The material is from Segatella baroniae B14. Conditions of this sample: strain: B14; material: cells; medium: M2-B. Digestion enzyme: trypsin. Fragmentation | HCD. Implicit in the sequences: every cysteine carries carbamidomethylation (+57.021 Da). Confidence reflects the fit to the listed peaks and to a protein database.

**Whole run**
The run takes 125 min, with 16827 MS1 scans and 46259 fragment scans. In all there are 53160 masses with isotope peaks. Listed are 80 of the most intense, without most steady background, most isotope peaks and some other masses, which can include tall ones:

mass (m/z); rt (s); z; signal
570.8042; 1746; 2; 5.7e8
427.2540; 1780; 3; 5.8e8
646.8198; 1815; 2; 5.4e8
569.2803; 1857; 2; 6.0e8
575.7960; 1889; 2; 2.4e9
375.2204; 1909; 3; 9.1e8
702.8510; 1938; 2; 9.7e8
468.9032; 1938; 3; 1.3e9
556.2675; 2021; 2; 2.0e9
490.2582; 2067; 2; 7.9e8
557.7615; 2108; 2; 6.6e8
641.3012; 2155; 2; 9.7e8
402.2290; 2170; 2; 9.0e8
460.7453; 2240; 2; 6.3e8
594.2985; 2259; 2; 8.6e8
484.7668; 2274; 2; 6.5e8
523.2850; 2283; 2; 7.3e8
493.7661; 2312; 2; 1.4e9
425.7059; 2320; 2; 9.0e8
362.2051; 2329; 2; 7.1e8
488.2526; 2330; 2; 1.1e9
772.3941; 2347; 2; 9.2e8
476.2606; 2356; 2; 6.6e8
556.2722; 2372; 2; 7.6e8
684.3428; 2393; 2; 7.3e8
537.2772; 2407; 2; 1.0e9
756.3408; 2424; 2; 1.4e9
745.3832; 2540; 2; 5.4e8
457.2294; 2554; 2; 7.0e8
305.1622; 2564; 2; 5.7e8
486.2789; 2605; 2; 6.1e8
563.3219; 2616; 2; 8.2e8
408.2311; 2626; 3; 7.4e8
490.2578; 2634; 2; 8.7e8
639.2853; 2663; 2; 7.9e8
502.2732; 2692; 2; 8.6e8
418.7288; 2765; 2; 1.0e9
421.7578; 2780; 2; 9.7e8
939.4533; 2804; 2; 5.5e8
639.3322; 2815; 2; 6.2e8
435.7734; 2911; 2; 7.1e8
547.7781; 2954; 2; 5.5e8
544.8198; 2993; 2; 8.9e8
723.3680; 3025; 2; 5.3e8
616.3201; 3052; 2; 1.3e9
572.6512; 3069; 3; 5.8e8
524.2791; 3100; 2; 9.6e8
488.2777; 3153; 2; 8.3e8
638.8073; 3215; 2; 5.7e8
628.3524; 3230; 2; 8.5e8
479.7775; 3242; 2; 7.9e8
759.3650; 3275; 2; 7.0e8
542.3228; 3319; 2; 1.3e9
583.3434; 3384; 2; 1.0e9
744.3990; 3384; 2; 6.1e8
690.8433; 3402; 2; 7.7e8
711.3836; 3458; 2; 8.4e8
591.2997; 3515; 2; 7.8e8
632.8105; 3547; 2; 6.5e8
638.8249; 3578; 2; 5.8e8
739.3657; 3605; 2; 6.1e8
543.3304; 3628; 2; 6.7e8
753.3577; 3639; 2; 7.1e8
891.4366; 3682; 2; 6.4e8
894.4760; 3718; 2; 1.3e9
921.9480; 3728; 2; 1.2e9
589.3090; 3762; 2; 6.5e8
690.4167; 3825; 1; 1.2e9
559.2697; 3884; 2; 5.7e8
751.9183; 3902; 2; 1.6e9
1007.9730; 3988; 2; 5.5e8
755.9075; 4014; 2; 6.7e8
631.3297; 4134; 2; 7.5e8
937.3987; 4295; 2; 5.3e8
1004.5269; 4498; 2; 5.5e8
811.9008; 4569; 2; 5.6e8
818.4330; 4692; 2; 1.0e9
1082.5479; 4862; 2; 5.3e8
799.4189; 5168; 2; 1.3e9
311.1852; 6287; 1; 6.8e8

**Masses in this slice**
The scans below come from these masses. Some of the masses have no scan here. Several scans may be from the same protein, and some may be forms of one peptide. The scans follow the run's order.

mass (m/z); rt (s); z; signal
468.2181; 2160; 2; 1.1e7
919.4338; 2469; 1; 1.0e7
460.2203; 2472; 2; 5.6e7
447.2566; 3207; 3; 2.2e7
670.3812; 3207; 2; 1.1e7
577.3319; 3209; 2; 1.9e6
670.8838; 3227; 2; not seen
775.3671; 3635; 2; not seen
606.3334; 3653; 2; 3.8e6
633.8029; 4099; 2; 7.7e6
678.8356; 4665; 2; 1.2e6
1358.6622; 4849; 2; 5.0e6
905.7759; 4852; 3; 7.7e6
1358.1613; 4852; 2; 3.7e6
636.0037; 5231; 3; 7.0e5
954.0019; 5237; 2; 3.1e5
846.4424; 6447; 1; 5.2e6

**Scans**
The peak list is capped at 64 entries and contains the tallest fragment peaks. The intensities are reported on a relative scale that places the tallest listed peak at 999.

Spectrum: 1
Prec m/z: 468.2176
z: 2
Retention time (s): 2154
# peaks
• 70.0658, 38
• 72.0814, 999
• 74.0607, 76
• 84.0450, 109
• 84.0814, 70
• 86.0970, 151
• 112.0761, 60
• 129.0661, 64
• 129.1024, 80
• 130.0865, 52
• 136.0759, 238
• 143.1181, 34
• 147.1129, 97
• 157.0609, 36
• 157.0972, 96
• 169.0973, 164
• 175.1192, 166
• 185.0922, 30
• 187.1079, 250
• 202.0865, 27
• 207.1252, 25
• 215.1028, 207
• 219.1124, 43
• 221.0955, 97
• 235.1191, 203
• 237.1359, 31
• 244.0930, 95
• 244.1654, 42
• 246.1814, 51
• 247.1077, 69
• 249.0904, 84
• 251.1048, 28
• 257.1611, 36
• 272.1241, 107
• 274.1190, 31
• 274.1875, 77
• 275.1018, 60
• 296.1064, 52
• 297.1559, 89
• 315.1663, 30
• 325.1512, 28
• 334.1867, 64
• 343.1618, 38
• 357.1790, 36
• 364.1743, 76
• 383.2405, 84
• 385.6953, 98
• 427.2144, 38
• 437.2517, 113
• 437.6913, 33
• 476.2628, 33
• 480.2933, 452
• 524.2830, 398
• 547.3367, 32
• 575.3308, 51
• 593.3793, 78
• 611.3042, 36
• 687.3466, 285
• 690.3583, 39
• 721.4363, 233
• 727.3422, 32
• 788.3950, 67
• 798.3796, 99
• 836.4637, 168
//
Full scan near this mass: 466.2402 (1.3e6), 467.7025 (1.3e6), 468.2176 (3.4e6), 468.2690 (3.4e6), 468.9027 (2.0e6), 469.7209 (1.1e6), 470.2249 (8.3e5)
Identified fragments: {"72.0814": "immonium V", "74.0607": "immonium T", "136.0759": "immonium Y", "175.1192": "y1+", "185.0922": "b2-CH4SO+", "221.0955": "a2+", "249.0904": "b2+", "257.1611": "y2-NH3+", "274.1875": "y2+", "385.6953": "y6-H2O++", "437.2517": "y3+", "524.2830": "y4+", "687.3466": "y5+", "788.3950": "y6+"}
Top candidate: M[Oxidation]TYSYVR [0.99]

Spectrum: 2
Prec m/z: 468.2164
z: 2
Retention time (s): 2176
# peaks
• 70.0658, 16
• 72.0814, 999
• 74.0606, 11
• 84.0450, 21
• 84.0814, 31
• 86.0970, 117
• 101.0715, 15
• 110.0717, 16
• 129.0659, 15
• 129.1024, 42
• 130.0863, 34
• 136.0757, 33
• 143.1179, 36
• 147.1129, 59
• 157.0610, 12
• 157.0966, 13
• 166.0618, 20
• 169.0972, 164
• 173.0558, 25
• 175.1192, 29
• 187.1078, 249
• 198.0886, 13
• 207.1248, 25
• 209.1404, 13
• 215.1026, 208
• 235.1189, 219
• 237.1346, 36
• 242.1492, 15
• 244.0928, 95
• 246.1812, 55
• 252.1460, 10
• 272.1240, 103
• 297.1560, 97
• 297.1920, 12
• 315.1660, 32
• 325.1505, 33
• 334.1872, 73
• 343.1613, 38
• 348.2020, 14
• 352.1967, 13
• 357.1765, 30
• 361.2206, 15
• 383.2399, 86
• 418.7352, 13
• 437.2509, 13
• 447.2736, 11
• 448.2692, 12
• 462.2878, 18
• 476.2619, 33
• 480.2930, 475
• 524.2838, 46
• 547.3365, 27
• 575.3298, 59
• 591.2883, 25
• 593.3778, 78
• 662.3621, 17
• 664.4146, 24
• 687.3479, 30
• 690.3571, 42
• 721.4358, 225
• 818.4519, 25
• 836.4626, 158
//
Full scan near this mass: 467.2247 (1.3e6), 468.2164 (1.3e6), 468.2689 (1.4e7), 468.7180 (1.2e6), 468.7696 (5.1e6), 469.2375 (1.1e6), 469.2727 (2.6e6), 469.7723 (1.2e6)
The same precursor as scan 1 and at about the same time. The peaks in common include that scan's y1+, y3+, y4+ and y5+.
Identified fragments: {"72.0814": "immonium V", "74.0606": "immonium T", "136.0757": "immonium Y", "175.1192": "y1+", "437.2509": "y3+", "524.2838": "y4+", "687.3479": "y5+"}
Top candidate: M[Oxidation]TYSYVR [0.55]

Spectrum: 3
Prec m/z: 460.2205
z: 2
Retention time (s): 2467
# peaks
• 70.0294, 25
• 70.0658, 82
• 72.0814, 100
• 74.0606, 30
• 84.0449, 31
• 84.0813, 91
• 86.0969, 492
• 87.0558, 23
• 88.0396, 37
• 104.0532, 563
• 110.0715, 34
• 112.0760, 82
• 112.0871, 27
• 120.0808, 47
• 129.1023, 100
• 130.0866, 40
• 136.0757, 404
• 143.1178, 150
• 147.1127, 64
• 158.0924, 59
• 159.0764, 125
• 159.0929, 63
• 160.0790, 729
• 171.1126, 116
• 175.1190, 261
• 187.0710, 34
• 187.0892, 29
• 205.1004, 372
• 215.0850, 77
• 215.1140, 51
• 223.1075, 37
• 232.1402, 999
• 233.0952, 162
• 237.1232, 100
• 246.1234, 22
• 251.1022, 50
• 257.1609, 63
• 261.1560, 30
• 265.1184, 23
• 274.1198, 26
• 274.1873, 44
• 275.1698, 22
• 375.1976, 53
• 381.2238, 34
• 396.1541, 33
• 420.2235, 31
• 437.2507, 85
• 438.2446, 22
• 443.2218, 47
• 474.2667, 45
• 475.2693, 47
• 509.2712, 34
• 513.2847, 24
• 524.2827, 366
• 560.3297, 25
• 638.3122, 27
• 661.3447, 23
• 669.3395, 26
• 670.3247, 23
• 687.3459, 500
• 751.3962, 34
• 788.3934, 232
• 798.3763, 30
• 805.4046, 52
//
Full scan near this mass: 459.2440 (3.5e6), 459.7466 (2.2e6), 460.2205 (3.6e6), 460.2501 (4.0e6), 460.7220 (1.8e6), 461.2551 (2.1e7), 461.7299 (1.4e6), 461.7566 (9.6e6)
Against scan 1, this peptide measures about 15.99 Da lighter. Shared peaks include that scan's y1+, y2+, y3+, y4+, y5+ and y6+. Moved by the same mass: scan 1's b2+ to 233.0952.
Identified fragments: {"72.0814": "immonium V", "74.0606": "immonium T", "104.0532": "immonium M", "112.0871": "immonium R-NH3", "136.0757": "immonium Y", "158.0924": "y1-NH3+", "175.1190": "y1+", "205.1004": "a2+", "215.0850": "b2-H2O+", "223.1075": "int(YS-CO)", "233.0952": "b2+", "237.1232": "int(TY-CO)", "251.1022": "int(YS)", "257.1609": "y2-NH3+", "265.1184": "int(TY)", "274.1873": "y2+", "396.1541": "b3+", "420.2235": "y3-NH3+", "437.2507": "y3+", "524.2827": "y4+", "669.3395": "y5-H2O+", "670.3247": "y5-NH3+", "687.3459": "y5+", "788.3934": "y6+"}
Top candidate: MTYSYVR [0.99]

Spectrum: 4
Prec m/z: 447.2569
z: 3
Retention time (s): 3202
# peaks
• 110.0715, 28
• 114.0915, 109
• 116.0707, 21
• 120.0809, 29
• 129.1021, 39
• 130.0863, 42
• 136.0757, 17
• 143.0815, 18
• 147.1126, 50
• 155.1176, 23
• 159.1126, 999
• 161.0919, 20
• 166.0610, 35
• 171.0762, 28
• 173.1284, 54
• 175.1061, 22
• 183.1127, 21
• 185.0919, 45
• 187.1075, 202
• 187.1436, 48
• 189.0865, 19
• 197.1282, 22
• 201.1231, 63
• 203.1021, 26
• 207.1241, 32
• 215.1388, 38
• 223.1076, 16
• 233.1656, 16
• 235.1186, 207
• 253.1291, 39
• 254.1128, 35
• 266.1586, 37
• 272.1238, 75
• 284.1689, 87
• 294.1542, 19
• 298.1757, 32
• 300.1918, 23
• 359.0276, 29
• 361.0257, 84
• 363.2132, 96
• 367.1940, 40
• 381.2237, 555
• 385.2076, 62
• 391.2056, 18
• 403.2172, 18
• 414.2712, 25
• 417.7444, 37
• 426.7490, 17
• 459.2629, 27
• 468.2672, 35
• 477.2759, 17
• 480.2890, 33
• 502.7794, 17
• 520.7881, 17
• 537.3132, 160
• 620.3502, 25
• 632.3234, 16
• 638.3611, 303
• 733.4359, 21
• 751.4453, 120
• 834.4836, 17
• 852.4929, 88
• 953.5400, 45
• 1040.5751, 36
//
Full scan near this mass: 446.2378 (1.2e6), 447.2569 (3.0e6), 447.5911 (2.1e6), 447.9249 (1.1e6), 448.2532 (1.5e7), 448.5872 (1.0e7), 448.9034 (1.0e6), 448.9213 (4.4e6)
Identified fragments: {"110.0715": "immonium H", "129.1021": "y1-H2O+", "130.0863": "y1-NH3+", "147.1126": "y1+", "159.1126": "a2+", "161.0919": "int(ST-CO)", "171.0762": "int(ST-H2O)", "173.1284": "int(LS-CO)", "175.1061": "int(TT-CO)", "183.1127": "int(LS-H2O)", "185.0919": "int(TT-H2O)", "187.1075": "b2+", "187.1436": "int(TL-CO)", "189.0865": "int(ST)", "197.1282": "int(VP)", "201.1231": "int(LS)", "203.1021": "int(TT)", "207.1241": "int(PH-CO)", "215.1388": "int(TL)", "235.1186": "int(PH)", "266.1586": "y2-H2O+", "284.1689": "y2+", "300.1918": "b3+", "363.2132": "y3-H2O+", "381.2237": "y3+", "391.2056": "int(GVPH)", "403.2172": "int(LSTT)", "417.7444": "y8-H2O++", "426.7490": "y8++", "468.2672": "y9-H2O++", "477.2759": "y9++", "480.2890": "y4+", "520.7881": "y10++", "537.3132": "y5+", "620.3502": "y6-H2O+", "638.3611": "y6+", "733.4359": "y7-H2O+", "751.4453": "y7+", "834.4836": "y8-H2O+", "852.4929": "y8+", "953.5400": "y9+", "1040.5751": "y10+"}
Top candidate: SVLSTTLTGVPHK [0.99]

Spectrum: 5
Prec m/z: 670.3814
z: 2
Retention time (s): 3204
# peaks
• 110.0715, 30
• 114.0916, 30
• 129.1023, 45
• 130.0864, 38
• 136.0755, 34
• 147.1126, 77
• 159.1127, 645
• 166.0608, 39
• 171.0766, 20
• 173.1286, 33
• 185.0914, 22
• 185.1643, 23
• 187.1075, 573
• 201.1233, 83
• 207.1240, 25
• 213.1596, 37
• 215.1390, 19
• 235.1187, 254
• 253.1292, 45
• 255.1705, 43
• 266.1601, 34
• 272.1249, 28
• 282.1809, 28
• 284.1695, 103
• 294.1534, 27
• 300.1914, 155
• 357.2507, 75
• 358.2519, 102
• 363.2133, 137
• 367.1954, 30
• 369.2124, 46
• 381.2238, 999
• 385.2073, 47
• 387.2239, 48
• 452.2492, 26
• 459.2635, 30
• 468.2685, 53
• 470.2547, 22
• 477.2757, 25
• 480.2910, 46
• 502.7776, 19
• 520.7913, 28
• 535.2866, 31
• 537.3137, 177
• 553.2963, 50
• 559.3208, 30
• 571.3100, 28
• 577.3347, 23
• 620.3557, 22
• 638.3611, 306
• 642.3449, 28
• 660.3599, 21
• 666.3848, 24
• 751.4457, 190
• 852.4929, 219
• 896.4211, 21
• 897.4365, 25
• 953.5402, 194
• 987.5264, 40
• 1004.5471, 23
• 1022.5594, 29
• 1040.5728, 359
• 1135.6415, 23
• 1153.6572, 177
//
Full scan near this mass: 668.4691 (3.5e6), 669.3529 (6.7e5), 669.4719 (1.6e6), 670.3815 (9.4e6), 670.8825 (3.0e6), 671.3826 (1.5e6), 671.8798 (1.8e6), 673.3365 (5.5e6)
Same neutral mass as scan 4, at another charge and at about the same time. The peaks in common include that scan's y5+, y6+, y7+, y8+, y9+, y9++, y10+ and y10++.
Identified fragments: {"110.0715": "immonium H", "129.1023": "y1-H2O+", "130.0864": "y1-NH3+", "147.1126": "y1+", "159.1127": "a2+", "173.1286": "int(LS-CO)", "185.1643": "int(VL-CO)", "187.1075": "b2+", "201.1233": "int(LS)", "207.1240": "int(PH-CO)", "213.1596": "int(VL)", "215.1390": "int(TL)", "235.1187": "int(PH)", "266.1601": "y2-H2O+", "282.1809": "b3-H2O+", "284.1695": "y2+", "300.1914": "b3+", "363.2133": "y3-H2O+", "369.2124": "b4-H2O+", "381.2238": "y3+", "387.2239": "b4+", "468.2685": "y9-H2O++", "477.2757": "y9++", "480.2910": "y4+", "520.7913": "y10++", "537.3137": "y5+", "571.3100": "b6-H2O+", "577.3347": "y11++", "620.3557": "y6-H2O+", "638.3611": "y6+", "751.4457": "y7+", "852.4929": "y8+", "953.5402": "y9+", "1022.5594": "y10-H2O+", "1040.5728": "y10+", "1135.6415": "y11-H2O+", "1153.6572": "y11+"}
Top candidate: SVLSTTLTGVPHK [0.99]

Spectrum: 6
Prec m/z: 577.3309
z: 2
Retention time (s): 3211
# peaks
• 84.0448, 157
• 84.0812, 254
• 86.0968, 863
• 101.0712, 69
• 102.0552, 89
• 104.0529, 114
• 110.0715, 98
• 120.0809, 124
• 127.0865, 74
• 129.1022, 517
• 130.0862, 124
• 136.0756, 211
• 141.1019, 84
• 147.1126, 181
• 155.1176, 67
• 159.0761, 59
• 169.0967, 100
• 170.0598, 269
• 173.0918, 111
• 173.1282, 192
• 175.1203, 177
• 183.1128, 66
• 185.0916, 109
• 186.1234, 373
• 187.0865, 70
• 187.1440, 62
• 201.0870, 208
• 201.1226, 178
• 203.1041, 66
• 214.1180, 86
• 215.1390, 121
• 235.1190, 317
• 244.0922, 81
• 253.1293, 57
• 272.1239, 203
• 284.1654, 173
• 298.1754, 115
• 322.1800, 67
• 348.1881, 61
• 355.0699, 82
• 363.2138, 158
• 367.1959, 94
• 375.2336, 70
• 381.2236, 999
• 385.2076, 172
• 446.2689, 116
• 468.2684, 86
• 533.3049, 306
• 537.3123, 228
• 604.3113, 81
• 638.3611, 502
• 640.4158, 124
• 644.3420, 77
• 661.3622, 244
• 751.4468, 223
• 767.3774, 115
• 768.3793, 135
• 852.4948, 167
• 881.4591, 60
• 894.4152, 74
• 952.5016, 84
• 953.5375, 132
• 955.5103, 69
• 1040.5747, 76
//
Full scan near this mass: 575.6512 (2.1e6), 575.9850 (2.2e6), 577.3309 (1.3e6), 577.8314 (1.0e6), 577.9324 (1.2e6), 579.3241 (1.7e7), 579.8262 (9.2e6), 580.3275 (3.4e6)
Relative to scan 5, this peptide measures about 186.10 Da lighter. The peaks in common include that scan's y1+, y3+, y5+, y6+, y7+, y8+, y9+ and y10+. Moved by the same mass: scan 5's b4+ to 201.1226 (b2+ here).
Identified fragments: {"84.0812": "immonium K-NH3", "86.0968": "immonium L/I", "110.0715": "immonium H", "129.1022": "y1-H2O+", "130.0862": "y1-NH3+", "147.1126": "y1+", "159.0761": "int(TG)", "173.1282": "a2+", "183.1128": "b2-H2O+", "185.0916": "int(TT-H2O)", "187.1440": "int(TL-CO)", "201.1226": "b2+", "203.1041": "int(TT)", "215.1390": "int(TL)", "235.1190": "int(PH)", "363.2138": "y3-H2O+", "381.2236": "y3+", "385.2076": "b4-H2O+", "468.2684": "y9-H2O++", "537.3123": "y5+", "638.3611": "y6+", "751.4468": "y7+", "852.4948": "y8+", "953.5375": "y9+", "1040.5747": "y10+"}
Top candidate: LSTTLTGVPHK [0.99]

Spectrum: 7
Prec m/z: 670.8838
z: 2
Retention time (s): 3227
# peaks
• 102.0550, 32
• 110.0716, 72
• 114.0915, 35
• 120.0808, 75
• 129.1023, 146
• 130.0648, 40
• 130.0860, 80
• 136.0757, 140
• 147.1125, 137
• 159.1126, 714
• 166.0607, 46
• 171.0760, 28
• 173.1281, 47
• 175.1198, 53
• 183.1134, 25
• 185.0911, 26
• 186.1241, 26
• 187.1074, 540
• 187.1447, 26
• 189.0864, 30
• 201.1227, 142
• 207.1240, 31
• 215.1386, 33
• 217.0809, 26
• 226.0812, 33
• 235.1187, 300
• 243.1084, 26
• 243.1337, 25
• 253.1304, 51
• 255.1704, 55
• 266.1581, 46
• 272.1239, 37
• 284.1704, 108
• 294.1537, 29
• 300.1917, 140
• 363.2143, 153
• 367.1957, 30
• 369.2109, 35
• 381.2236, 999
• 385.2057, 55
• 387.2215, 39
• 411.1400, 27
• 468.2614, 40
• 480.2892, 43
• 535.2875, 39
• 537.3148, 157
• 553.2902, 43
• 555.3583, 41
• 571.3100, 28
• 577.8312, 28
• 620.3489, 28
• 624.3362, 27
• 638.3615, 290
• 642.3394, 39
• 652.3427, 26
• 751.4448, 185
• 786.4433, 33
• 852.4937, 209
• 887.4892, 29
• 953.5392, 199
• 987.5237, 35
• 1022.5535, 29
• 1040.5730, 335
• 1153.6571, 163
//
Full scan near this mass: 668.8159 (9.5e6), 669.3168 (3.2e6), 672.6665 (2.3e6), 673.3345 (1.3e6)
Identified fragments: {"110.0716": "immonium H", "129.1023": "y1-H2O+", "130.0860": "y1-NH3+", "147.1125": "y1+", "159.1126": "a2+", "171.0760": "int(ST-H2O)", "173.1281": "int(LS-CO)", "183.1134": "int(LS-H2O)", "187.1074": "b2+", "187.1447": "int(TL-CO)", "189.0864": "int(ST)", "201.1227": "int(LS)", "207.1240": "int(PH-CO)", "215.1386": "int(TL)", "235.1187": "int(PH)", "284.1704": "y2+", "300.1917": "b3+", "363.2143": "y3-H2O+", "369.2109": "b4-H2O+", "381.2236": "y3+", "387.2215": "b4+", "480.2892": "y4+", "537.3148": "y5+", "571.3100": "b6-H2O+", "620.3489": "y6-H2O+", "638.3615": "y6+", "751.4448": "y7+", "852.4937": "y8+", "953.5392": "y9+", "1022.5535": "y10-H2O+", "1040.5730": "y10+", "1153.6571": "y11+"}
Top candidate: SVLSTTLTGVPHK at M+1 [0.99]

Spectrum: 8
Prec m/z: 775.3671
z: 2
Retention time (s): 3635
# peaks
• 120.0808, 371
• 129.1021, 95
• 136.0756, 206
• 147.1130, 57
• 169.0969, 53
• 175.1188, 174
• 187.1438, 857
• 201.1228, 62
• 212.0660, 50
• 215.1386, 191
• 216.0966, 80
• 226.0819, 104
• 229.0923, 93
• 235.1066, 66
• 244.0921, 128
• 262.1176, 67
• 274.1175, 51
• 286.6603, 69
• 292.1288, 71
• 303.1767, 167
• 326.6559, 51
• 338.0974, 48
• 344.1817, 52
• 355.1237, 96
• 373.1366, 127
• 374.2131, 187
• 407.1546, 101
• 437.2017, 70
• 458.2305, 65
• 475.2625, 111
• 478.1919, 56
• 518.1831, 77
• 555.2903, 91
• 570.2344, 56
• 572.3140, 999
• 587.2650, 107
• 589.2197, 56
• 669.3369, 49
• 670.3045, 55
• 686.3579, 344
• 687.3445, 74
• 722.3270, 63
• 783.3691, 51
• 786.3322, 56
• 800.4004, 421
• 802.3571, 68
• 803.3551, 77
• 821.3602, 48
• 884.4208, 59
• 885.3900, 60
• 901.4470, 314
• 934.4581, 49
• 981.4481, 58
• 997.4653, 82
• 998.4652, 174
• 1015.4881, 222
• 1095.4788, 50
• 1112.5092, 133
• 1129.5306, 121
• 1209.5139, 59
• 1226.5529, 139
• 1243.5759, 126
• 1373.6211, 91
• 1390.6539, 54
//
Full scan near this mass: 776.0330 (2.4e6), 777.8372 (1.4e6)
Identified fragments: -
Top candidate: no reliable match
Some peaks fit a peptide that may have been co-isolated: TIENEYALFNNNTNNPTAQR (3+, m/z 775.37): y1+ 175.1188, b2+ 215.1386, y2+ 303.1767, b3+ 344.1817, y3+ 374.2131, y4+ 475.2625, y5+ 572.3140, b5+ 587.2650, y6+ 686.3579, y7+ 800.4004, y8+ 901.4470, b8+ 934.4581, y9+ 1015.4881, y10+ 1129.5306, y11+ 1243.5759, y12+ 1390.6539

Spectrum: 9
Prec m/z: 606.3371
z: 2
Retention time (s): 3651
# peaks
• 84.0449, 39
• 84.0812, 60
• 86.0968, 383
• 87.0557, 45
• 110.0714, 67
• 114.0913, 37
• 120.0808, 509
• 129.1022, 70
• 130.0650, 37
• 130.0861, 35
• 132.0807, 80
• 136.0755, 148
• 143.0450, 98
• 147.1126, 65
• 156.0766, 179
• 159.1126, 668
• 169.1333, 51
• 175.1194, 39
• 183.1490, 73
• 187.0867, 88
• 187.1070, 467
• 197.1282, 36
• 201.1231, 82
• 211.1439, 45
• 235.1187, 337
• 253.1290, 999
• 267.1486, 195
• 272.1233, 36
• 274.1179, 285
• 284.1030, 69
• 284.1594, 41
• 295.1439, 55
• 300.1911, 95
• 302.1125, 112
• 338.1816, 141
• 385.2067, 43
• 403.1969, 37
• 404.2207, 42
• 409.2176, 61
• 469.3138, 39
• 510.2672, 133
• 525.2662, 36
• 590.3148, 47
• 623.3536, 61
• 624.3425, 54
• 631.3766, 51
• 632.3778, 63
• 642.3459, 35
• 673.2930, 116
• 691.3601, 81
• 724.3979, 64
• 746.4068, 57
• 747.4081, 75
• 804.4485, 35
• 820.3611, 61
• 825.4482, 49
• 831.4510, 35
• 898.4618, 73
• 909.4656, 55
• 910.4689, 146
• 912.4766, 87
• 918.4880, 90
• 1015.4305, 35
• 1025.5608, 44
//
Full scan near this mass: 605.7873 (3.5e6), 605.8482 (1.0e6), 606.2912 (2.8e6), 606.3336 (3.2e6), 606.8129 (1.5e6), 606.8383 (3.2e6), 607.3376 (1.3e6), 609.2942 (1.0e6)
Relative to scan 5, this peptide measures about 128.09 Da lighter. The peaks in common include scan 5's b2+ and b3+. Shifted by that mass: scan 5's y2+ to 156.0766 (y1+ here), y3+ to 253.1290 (y2+ here), y5+ to 409.2176 (y4+ here), y6+ to 510.2672 (y5+ here), y7+ to 623.3536 (y6+ here).
Identified fragments: {"86.0968": "immonium L/I", "110.0714": "immonium H", "156.0766": "y1+", "159.1126": "a2+", "169.1333": "int(VP-CO)", "187.1070": "b2+", "197.1282": "int(VP)", "201.1231": "int(LS)", "235.1187": "y2-H2O+", "253.1290": "y2+", "300.1911": "b3+", "404.2207": "y8-H2O++", "409.2176": "y4+", "510.2672": "y5+", "623.3536": "y6+", "724.3979": "y7+", "825.4482": "y8+", "912.4766": "y9+", "1025.5608": "y10+"}
Top candidate: SVLSTTLTGVPH [0.99]

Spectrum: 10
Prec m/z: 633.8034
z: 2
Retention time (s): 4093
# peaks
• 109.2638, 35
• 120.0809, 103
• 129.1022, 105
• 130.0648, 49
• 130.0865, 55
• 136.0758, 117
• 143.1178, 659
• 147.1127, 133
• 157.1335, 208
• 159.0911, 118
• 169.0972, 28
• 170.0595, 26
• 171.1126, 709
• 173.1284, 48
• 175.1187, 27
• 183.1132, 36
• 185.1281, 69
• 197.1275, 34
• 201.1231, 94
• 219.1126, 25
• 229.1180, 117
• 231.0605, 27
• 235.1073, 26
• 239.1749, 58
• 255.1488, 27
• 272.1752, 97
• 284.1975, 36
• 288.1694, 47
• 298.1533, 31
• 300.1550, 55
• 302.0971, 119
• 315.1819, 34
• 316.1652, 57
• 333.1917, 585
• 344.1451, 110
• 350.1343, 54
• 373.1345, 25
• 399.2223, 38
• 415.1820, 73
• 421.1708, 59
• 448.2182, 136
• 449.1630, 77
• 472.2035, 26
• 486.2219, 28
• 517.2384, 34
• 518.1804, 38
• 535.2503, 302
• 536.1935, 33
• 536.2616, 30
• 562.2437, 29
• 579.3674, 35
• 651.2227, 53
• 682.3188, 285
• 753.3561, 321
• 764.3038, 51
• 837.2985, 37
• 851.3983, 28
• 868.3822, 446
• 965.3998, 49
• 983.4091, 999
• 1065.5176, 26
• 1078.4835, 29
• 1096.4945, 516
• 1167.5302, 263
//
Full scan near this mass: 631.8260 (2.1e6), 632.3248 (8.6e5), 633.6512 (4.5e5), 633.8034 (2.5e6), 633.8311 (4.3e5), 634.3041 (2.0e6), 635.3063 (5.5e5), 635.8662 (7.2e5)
Identified fragments: {"120.0809": "immonium F", "129.1022": "y1-H2O+", "130.0865": "y1-NH3+", "143.1178": "a2+", "147.1127": "y1+", "157.1335": "int(AI-CO)", "159.0911": "immonium W", "171.1126": "b2+", "185.1281": "int(AI)", "201.1231": "int(ID-CO)", "219.1126": "int(AF)", "229.1180": "int(ID)", "231.0605": "int(DD)", "235.1073": "int(FS)", "284.1975": "b3+", "300.1550": "int(AID)", "302.0971": "int(DDA)", "315.1819": "y2-H2O+", "316.1652": "y2-NH3+", "333.1917": "y2+", "344.1451": "int(IDD)", "350.1343": "int(FSD)", "399.2223": "b4+", "415.1820": "int(AIDD)", "421.1708": "int(DAFS)", "448.2182": "y3+", "449.1630": "int(DDAF)", "517.2384": "y4-H2O+", "535.2503": "y4+", "682.3188": "y5+", "753.3561": "y6+", "868.3822": "y7+", "965.3998": "y8-H2O+", "983.4091": "y8+", "1078.4835": "y9-H2O+", "1096.4945": "y9+", "1167.5302": "y10+"}
Top candidate: VAIDDAFSDWK [0.99]

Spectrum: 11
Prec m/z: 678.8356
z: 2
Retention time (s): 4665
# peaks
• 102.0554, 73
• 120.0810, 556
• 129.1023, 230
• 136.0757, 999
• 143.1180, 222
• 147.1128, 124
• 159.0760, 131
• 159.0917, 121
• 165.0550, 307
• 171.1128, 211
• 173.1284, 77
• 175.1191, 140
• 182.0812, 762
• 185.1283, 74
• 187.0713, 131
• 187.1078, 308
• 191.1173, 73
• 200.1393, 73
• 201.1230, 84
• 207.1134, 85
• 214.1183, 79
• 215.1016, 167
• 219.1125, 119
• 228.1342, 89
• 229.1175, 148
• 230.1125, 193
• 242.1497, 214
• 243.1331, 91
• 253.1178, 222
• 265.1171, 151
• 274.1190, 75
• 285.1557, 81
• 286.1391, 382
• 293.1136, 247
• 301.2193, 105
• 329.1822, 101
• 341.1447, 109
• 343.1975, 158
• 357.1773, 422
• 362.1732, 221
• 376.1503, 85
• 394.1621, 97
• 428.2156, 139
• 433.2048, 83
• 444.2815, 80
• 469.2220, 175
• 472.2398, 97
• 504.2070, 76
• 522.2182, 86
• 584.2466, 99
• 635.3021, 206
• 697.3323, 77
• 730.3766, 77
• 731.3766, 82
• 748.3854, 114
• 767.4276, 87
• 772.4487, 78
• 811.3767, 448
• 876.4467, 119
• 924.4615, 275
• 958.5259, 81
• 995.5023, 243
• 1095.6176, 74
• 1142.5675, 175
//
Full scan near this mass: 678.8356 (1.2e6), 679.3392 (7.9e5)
Identified fragments: {"120.0810": "immonium F", "136.0757": "immonium Y", "175.1191": "y1+", "187.1078": "a2+", "215.1016": "b2+", "362.1732": "b3+", "433.2048": "b4+", "469.2220": "y3+", "584.2466": "y4+", "697.3323": "y5+", "811.3767": "y6+", "924.4615": "y7+", "995.5023": "y8+", "1142.5675": "y9+"}
Top candidate: DVFAINLDYMR [0.99]

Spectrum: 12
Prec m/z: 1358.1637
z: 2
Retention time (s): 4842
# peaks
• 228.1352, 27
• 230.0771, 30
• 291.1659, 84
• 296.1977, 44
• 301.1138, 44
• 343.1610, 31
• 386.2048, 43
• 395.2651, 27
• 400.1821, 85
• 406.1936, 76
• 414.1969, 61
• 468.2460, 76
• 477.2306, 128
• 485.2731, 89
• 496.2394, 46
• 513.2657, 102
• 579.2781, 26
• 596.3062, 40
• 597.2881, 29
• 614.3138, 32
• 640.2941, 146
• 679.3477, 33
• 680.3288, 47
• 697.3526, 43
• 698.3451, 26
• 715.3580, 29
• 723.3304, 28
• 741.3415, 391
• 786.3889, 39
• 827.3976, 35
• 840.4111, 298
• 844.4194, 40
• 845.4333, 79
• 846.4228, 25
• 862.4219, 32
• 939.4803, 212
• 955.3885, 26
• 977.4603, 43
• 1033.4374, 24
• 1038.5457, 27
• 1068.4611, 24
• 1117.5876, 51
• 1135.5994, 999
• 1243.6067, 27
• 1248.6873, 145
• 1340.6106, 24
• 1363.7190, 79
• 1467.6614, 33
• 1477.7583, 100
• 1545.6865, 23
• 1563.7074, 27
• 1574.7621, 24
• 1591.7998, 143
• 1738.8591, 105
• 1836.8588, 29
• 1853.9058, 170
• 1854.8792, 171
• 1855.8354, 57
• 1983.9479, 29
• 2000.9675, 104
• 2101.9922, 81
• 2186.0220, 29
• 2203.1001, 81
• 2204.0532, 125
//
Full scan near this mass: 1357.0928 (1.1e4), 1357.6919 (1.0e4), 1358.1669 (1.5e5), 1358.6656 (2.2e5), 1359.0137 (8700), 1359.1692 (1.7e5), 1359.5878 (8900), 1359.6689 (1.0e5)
Identified fragments: {"228.1352": "int(NI)", "230.0771": "int(DN)", "291.1659": "y3+", "296.1977": "int(PVV)", "301.1138": "int(ADN)", "343.1610": "int(DNI)", "395.2651": "int(PVVV)", "400.1821": "b4+", "406.1936": "y4+", "414.1969": "int(ADNI)", "477.2306": "y5+", "485.2731": "a5+", "496.2394": "b5-NH3+", "513.2657": "b5+", "596.3062": "b6-H2O+", "597.2881": "b6-NH3+", "614.3138": "b6+", "640.2941": "y6+", "697.3526": "b7-H2O+", "698.3451": "b7-NH3+", "715.3580": "b7+", "723.3304": "y7-H2O+", "741.3415": "y7+", "840.4111": "y8+", "844.4194": "b8-H2O+", "862.4219": "b8+", "939.4803": "y9+", "977.4603": "b9+", "1038.5457": "y10+", "1117.5876": "y11-H2O+", "1135.5994": "y11+", "1248.6873": "y12+", "1363.7190": "y13+", "1477.7583": "y14+", "1563.7074": "b14-NH3+", "1574.7621": "y15-NH3+", "1591.7998": "y15+", "1738.8591": "y16+", "1836.8588": "y17-NH3+", "1853.9058": "y17+", "1983.9479": "y18-NH3+", "2000.9675": "y18+", "2101.9922": "y19+", "2186.0220": "y20-NH3+"}
Top candidate: VADNITTFDFNNDIPVVVTYADGSK [0.99]

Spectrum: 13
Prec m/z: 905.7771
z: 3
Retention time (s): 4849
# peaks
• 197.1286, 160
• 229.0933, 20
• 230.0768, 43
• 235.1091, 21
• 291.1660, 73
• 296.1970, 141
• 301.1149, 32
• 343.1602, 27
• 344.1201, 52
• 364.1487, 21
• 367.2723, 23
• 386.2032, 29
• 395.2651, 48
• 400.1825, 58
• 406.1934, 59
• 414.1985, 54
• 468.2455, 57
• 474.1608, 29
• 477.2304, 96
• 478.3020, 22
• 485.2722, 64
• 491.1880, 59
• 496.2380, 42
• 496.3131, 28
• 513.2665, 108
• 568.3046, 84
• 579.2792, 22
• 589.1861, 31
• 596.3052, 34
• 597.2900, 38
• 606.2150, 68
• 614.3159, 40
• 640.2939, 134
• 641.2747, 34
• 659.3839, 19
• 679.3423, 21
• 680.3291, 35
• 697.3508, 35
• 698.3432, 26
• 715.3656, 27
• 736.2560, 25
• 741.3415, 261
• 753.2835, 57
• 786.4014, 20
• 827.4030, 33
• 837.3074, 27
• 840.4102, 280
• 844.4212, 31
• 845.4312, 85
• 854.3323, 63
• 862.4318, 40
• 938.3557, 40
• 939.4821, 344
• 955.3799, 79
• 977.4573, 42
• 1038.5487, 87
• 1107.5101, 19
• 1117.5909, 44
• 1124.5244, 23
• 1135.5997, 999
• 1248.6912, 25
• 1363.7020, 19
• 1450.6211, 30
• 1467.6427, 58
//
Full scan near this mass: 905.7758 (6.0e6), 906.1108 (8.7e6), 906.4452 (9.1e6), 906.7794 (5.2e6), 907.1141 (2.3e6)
Same neutral mass as scan 12, in a different charge state and at about the same time. Recurring here: scan 12's y6+, y7+, y8+, y9+, y10+, y11+, y12+ and y13+.
Identified fragments: {"197.1286": "int(PV)", "229.0933": "int(NN)", "230.0768": "int(DN)", "235.1091": "int(YA)", "291.1660": "y3+", "296.1970": "int(PVV)", "301.1149": "int(ADN)", "343.1602": "int(DNI)", "344.1201": "int(NND)", "364.1487": "int(TFD)", "395.2651": "int(PVVV)", "400.1825": "b4+", "406.1934": "y4+", "414.1985": "int(ADNI)", "477.2304": "y5+", "485.2722": "a5+", "491.1880": "int(DFNN)", "496.2380": "b5-NH3+", "496.3131": "int(PVVVT)", "513.2665": "b5+", "568.3046": "y11++", "596.3052": "b6-H2O+", "597.2900": "b6-NH3+", "614.3159": "b6+", "640.2939": "y6+", "697.3508": "b7-H2O+", "715.3656": "b7+", "741.3415": "y7+", "840.4102": "y8+", "844.4212": "b8-H2O+", "862.4318": "b8+", "939.4821": "y9+", "977.4573": "b9+", "1038.5487": "y10+", "1117.5909": "y11-H2O+", "1124.5244": "b10+", "1135.5997": "y11+", "1248.6912": "y12+", "1363.7020": "y13+", "1450.6211": "b13-NH3+", "1467.6427": "b13+"}
Top candidate: VADNITTFDFNNDIPVVVTYADGSK [0.99]

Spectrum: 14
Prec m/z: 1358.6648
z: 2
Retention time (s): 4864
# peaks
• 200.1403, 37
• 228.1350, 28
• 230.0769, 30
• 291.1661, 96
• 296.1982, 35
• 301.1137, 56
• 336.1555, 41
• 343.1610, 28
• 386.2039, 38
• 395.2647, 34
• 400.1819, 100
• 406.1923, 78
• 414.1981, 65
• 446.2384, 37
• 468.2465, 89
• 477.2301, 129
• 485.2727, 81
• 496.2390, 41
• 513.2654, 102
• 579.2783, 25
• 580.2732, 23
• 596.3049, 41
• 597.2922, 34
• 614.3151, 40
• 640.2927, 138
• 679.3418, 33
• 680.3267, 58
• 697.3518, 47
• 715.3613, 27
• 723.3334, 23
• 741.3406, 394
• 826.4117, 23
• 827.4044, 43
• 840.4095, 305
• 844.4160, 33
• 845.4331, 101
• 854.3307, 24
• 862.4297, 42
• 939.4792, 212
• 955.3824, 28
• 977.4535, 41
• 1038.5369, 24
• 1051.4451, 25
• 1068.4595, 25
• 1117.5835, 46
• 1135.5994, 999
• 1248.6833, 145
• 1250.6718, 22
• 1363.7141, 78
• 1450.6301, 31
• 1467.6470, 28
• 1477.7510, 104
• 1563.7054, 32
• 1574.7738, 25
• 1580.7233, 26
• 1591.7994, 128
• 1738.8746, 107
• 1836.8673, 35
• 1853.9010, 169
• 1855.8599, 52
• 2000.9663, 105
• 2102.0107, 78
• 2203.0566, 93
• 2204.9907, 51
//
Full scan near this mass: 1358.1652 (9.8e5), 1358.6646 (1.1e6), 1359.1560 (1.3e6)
Identified fragments: {"200.1403": "int(NI-CO)", "228.1350": "int(NI)", "230.0769": "int(DN)", "291.1661": "y3+", "296.1982": "int(PVV)", "301.1137": "int(ADN)", "336.1555": "int(TYA)", "343.1610": "int(DNI)", "395.2647": "int(PVVV)", "400.1819": "b4+", "406.1923": "y4+", "414.1981": "int(ADNI)", "477.2301": "y5+", "485.2727": "a5+", "496.2390": "b5-NH3+", "513.2654": "b5+", "596.3049": "b6-H2O+", "597.2922": "b6-NH3+", "614.3151": "b6+", "640.2927": "y6+", "697.3518": "b7-H2O+", "715.3613": "b7+", "723.3334": "y7-H2O+", "741.3406": "y7+", "840.4095": "y8+", "844.4160": "b8-H2O+", "862.4297": "b8+", "939.4792": "y9+", "977.4535": "b9+", "1038.5369": "y10+", "1117.5835": "y11-H2O+", "1135.5994": "y11+", "1248.6833": "y12+", "1363.7141": "y13+", "1467.6470": "b13+", "1477.7510": "y14+", "1563.7054": "b14-NH3+", "1574.7738": "y15-NH3+", "1580.7233": "b14+", "1591.7994": "y15+", "1738.8746": "y16+", "1836.8673": "y17-NH3+", "1853.9010": "y17+", "2000.9663": "y18+", "2102.0107": "y19+", "2203.0566": "y20+"}
Top candidate: VADNITTFDFNNDIPVVVTYADGSK at M+1 [0.99]

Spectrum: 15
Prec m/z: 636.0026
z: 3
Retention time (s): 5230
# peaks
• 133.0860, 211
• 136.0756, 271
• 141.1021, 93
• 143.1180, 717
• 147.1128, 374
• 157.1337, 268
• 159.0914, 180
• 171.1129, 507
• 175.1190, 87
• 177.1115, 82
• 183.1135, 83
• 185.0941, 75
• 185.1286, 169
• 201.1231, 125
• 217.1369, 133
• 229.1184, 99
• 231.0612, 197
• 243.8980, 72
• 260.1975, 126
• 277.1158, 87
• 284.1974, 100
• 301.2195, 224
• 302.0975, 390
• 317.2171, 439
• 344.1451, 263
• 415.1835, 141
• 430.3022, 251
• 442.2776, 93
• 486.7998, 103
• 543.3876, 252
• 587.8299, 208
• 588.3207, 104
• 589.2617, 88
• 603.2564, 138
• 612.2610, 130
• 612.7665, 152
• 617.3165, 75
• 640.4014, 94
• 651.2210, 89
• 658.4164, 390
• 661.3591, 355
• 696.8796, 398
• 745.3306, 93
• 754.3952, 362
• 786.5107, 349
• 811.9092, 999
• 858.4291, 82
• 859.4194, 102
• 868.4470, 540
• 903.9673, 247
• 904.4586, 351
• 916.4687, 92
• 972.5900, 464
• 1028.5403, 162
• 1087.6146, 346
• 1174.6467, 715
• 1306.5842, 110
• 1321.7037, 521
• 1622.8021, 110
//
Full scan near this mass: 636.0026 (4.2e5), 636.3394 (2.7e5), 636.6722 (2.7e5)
Compared with scan 10, the neutral mass is about 639.39 Da heavier. Recurring here: that scan's b2+, b3+ and y1+. Moved by the same mass: scan 10's y2+ to 972.5900 (y8+ here), y3+ to 1087.6146 (y9+ here), y4+ to 1174.6467 (y10+ here), y5+ to 1321.7037 (y11+ here), y8+ to 1622.8021 (y14+ here).
Identified fragments: {"143.1180": "a2+", "147.1128": "y1+", "157.1337": "int(AI-CO)", "159.0914": "immonium W", "171.1129": "b2+", "185.1286": "int(AI)", "201.1231": "int(ID-CO)", "229.1184": "int(ID)", "231.0612": "int(DD)", "260.1975": "y2+", "284.1974": "b3+", "302.0975": "int(DDA)", "317.2171": "y3+", "344.1451": "int(IDD)", "415.1835": "int(AIDD)", "430.3022": "y4+", "486.7998": "y8++", "543.3876": "y5+", "587.8299": "y10++", "640.4014": "y6-H2O+", "658.4164": "y6+", "661.3591": "y11++", "696.8796": "y12++", "754.3952": "y13++", "786.5107": "y7+", "811.9092": "y14++", "868.4470": "y15++", "903.9673": "y16++", "972.5900": "y8+", "1087.6146": "y9+", "1174.6467": "y10+", "1321.7037": "y11+", "1622.8021": "y14+"}
Top candidate: VAIDDAFSDWKDILGIK [0.99]

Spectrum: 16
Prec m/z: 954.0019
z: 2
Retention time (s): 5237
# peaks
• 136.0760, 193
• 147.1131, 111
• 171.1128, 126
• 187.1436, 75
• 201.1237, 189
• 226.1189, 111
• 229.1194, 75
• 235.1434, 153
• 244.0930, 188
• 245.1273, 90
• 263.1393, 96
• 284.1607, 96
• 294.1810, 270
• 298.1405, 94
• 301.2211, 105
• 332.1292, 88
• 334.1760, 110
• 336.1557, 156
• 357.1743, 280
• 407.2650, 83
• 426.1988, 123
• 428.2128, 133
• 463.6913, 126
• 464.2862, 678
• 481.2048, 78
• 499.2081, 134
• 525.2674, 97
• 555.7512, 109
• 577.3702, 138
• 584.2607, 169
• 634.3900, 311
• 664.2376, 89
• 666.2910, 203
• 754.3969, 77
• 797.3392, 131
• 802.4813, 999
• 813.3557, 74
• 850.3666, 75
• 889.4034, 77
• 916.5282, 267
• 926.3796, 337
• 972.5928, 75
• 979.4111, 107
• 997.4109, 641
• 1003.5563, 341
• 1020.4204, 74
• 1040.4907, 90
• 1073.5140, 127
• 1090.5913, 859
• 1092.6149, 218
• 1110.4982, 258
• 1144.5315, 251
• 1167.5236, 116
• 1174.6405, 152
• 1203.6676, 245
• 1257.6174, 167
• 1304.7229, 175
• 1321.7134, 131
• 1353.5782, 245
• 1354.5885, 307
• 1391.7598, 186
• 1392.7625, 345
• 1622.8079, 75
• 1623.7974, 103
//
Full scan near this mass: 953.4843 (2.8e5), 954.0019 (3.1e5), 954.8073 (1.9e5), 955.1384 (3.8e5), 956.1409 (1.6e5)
Identified fragments: {"147.1131": "y1+", "171.1128": "b2+", "754.3969": "y13++", "972.5928": "y8+", "1174.6405": "y10+", "1321.7134": "y11+", "1392.7625": "y12+", "1622.8079": "y14+", "1623.7974": "y14+ 13C"}
Top candidate: VAIDDAFSDWKDILGIK at M+1 [0.90]

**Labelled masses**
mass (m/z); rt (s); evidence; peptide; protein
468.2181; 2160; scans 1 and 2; M[Oxidation]TYSYVR; Uncharacterized protein (D8DUE7)
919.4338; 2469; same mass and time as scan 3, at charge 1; MTYSYVR; Uncharacterized protein (D8DUE7)
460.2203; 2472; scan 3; MTYSYVR; Uncharacterized protein (D8DUE7)
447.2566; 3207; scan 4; SVLSTTLTGVPHK; Putative lipoprotein (D8DWC7)
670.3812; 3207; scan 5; SVLSTTLTGVPHK; Putative lipoprotein (D8DWC7)
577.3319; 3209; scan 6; LSTTLTGVPHK; Putative lipoprotein (D8DWC7)
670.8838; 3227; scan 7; SVLSTTLTGVPHK at M+1; Putative lipoprotein (D8DWC7)
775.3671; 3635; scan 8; unknown; -
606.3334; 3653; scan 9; SVLSTTLTGVPH; Putative lipoprotein (D8DWC7)
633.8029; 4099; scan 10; VAIDDAFSDWK; Putative lipoprotein (D8DWC7)
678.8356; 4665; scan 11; DVFAINLDYMR; Uncharacterized protein (D8DUE7)
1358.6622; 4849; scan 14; VADNITTFDFNNDIPVVVTYADGSK at M+1; Putative lipoprotein (D8DWC7)
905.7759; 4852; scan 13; VADNITTFDFNNDIPVVVTYADGSK; Putative lipoprotein (D8DWC7)
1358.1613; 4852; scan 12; VADNITTFDFNNDIPVVVTYADGSK; Putative lipoprotein (D8DWC7)
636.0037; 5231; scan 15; VAIDDAFSDWKDILGIK; Putative lipoprotein (D8DWC7)
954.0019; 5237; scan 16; VAIDDAFSDWKDILGIK at M+1; Putative lipoprotein (D8DWC7)
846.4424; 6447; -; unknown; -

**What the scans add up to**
- Scans 1, 3 and 11: 2 peptides of Uncharacterized protein (PBR_0427, D8DUE7, Segatella baroniae). These scans cover residues 22-28 and 51-61 of its 131 residues. Scan 2 may belong here too.
- Scans 4, 5, 6, 7, 9, 10, 12, 13, 14, 15 and 16: 6 peptides of Putative lipoprotein (PBR_1957, D8DWC7, Segatella baroniae). These scans cover residues 221-258 and 272-288 of its 288 residues.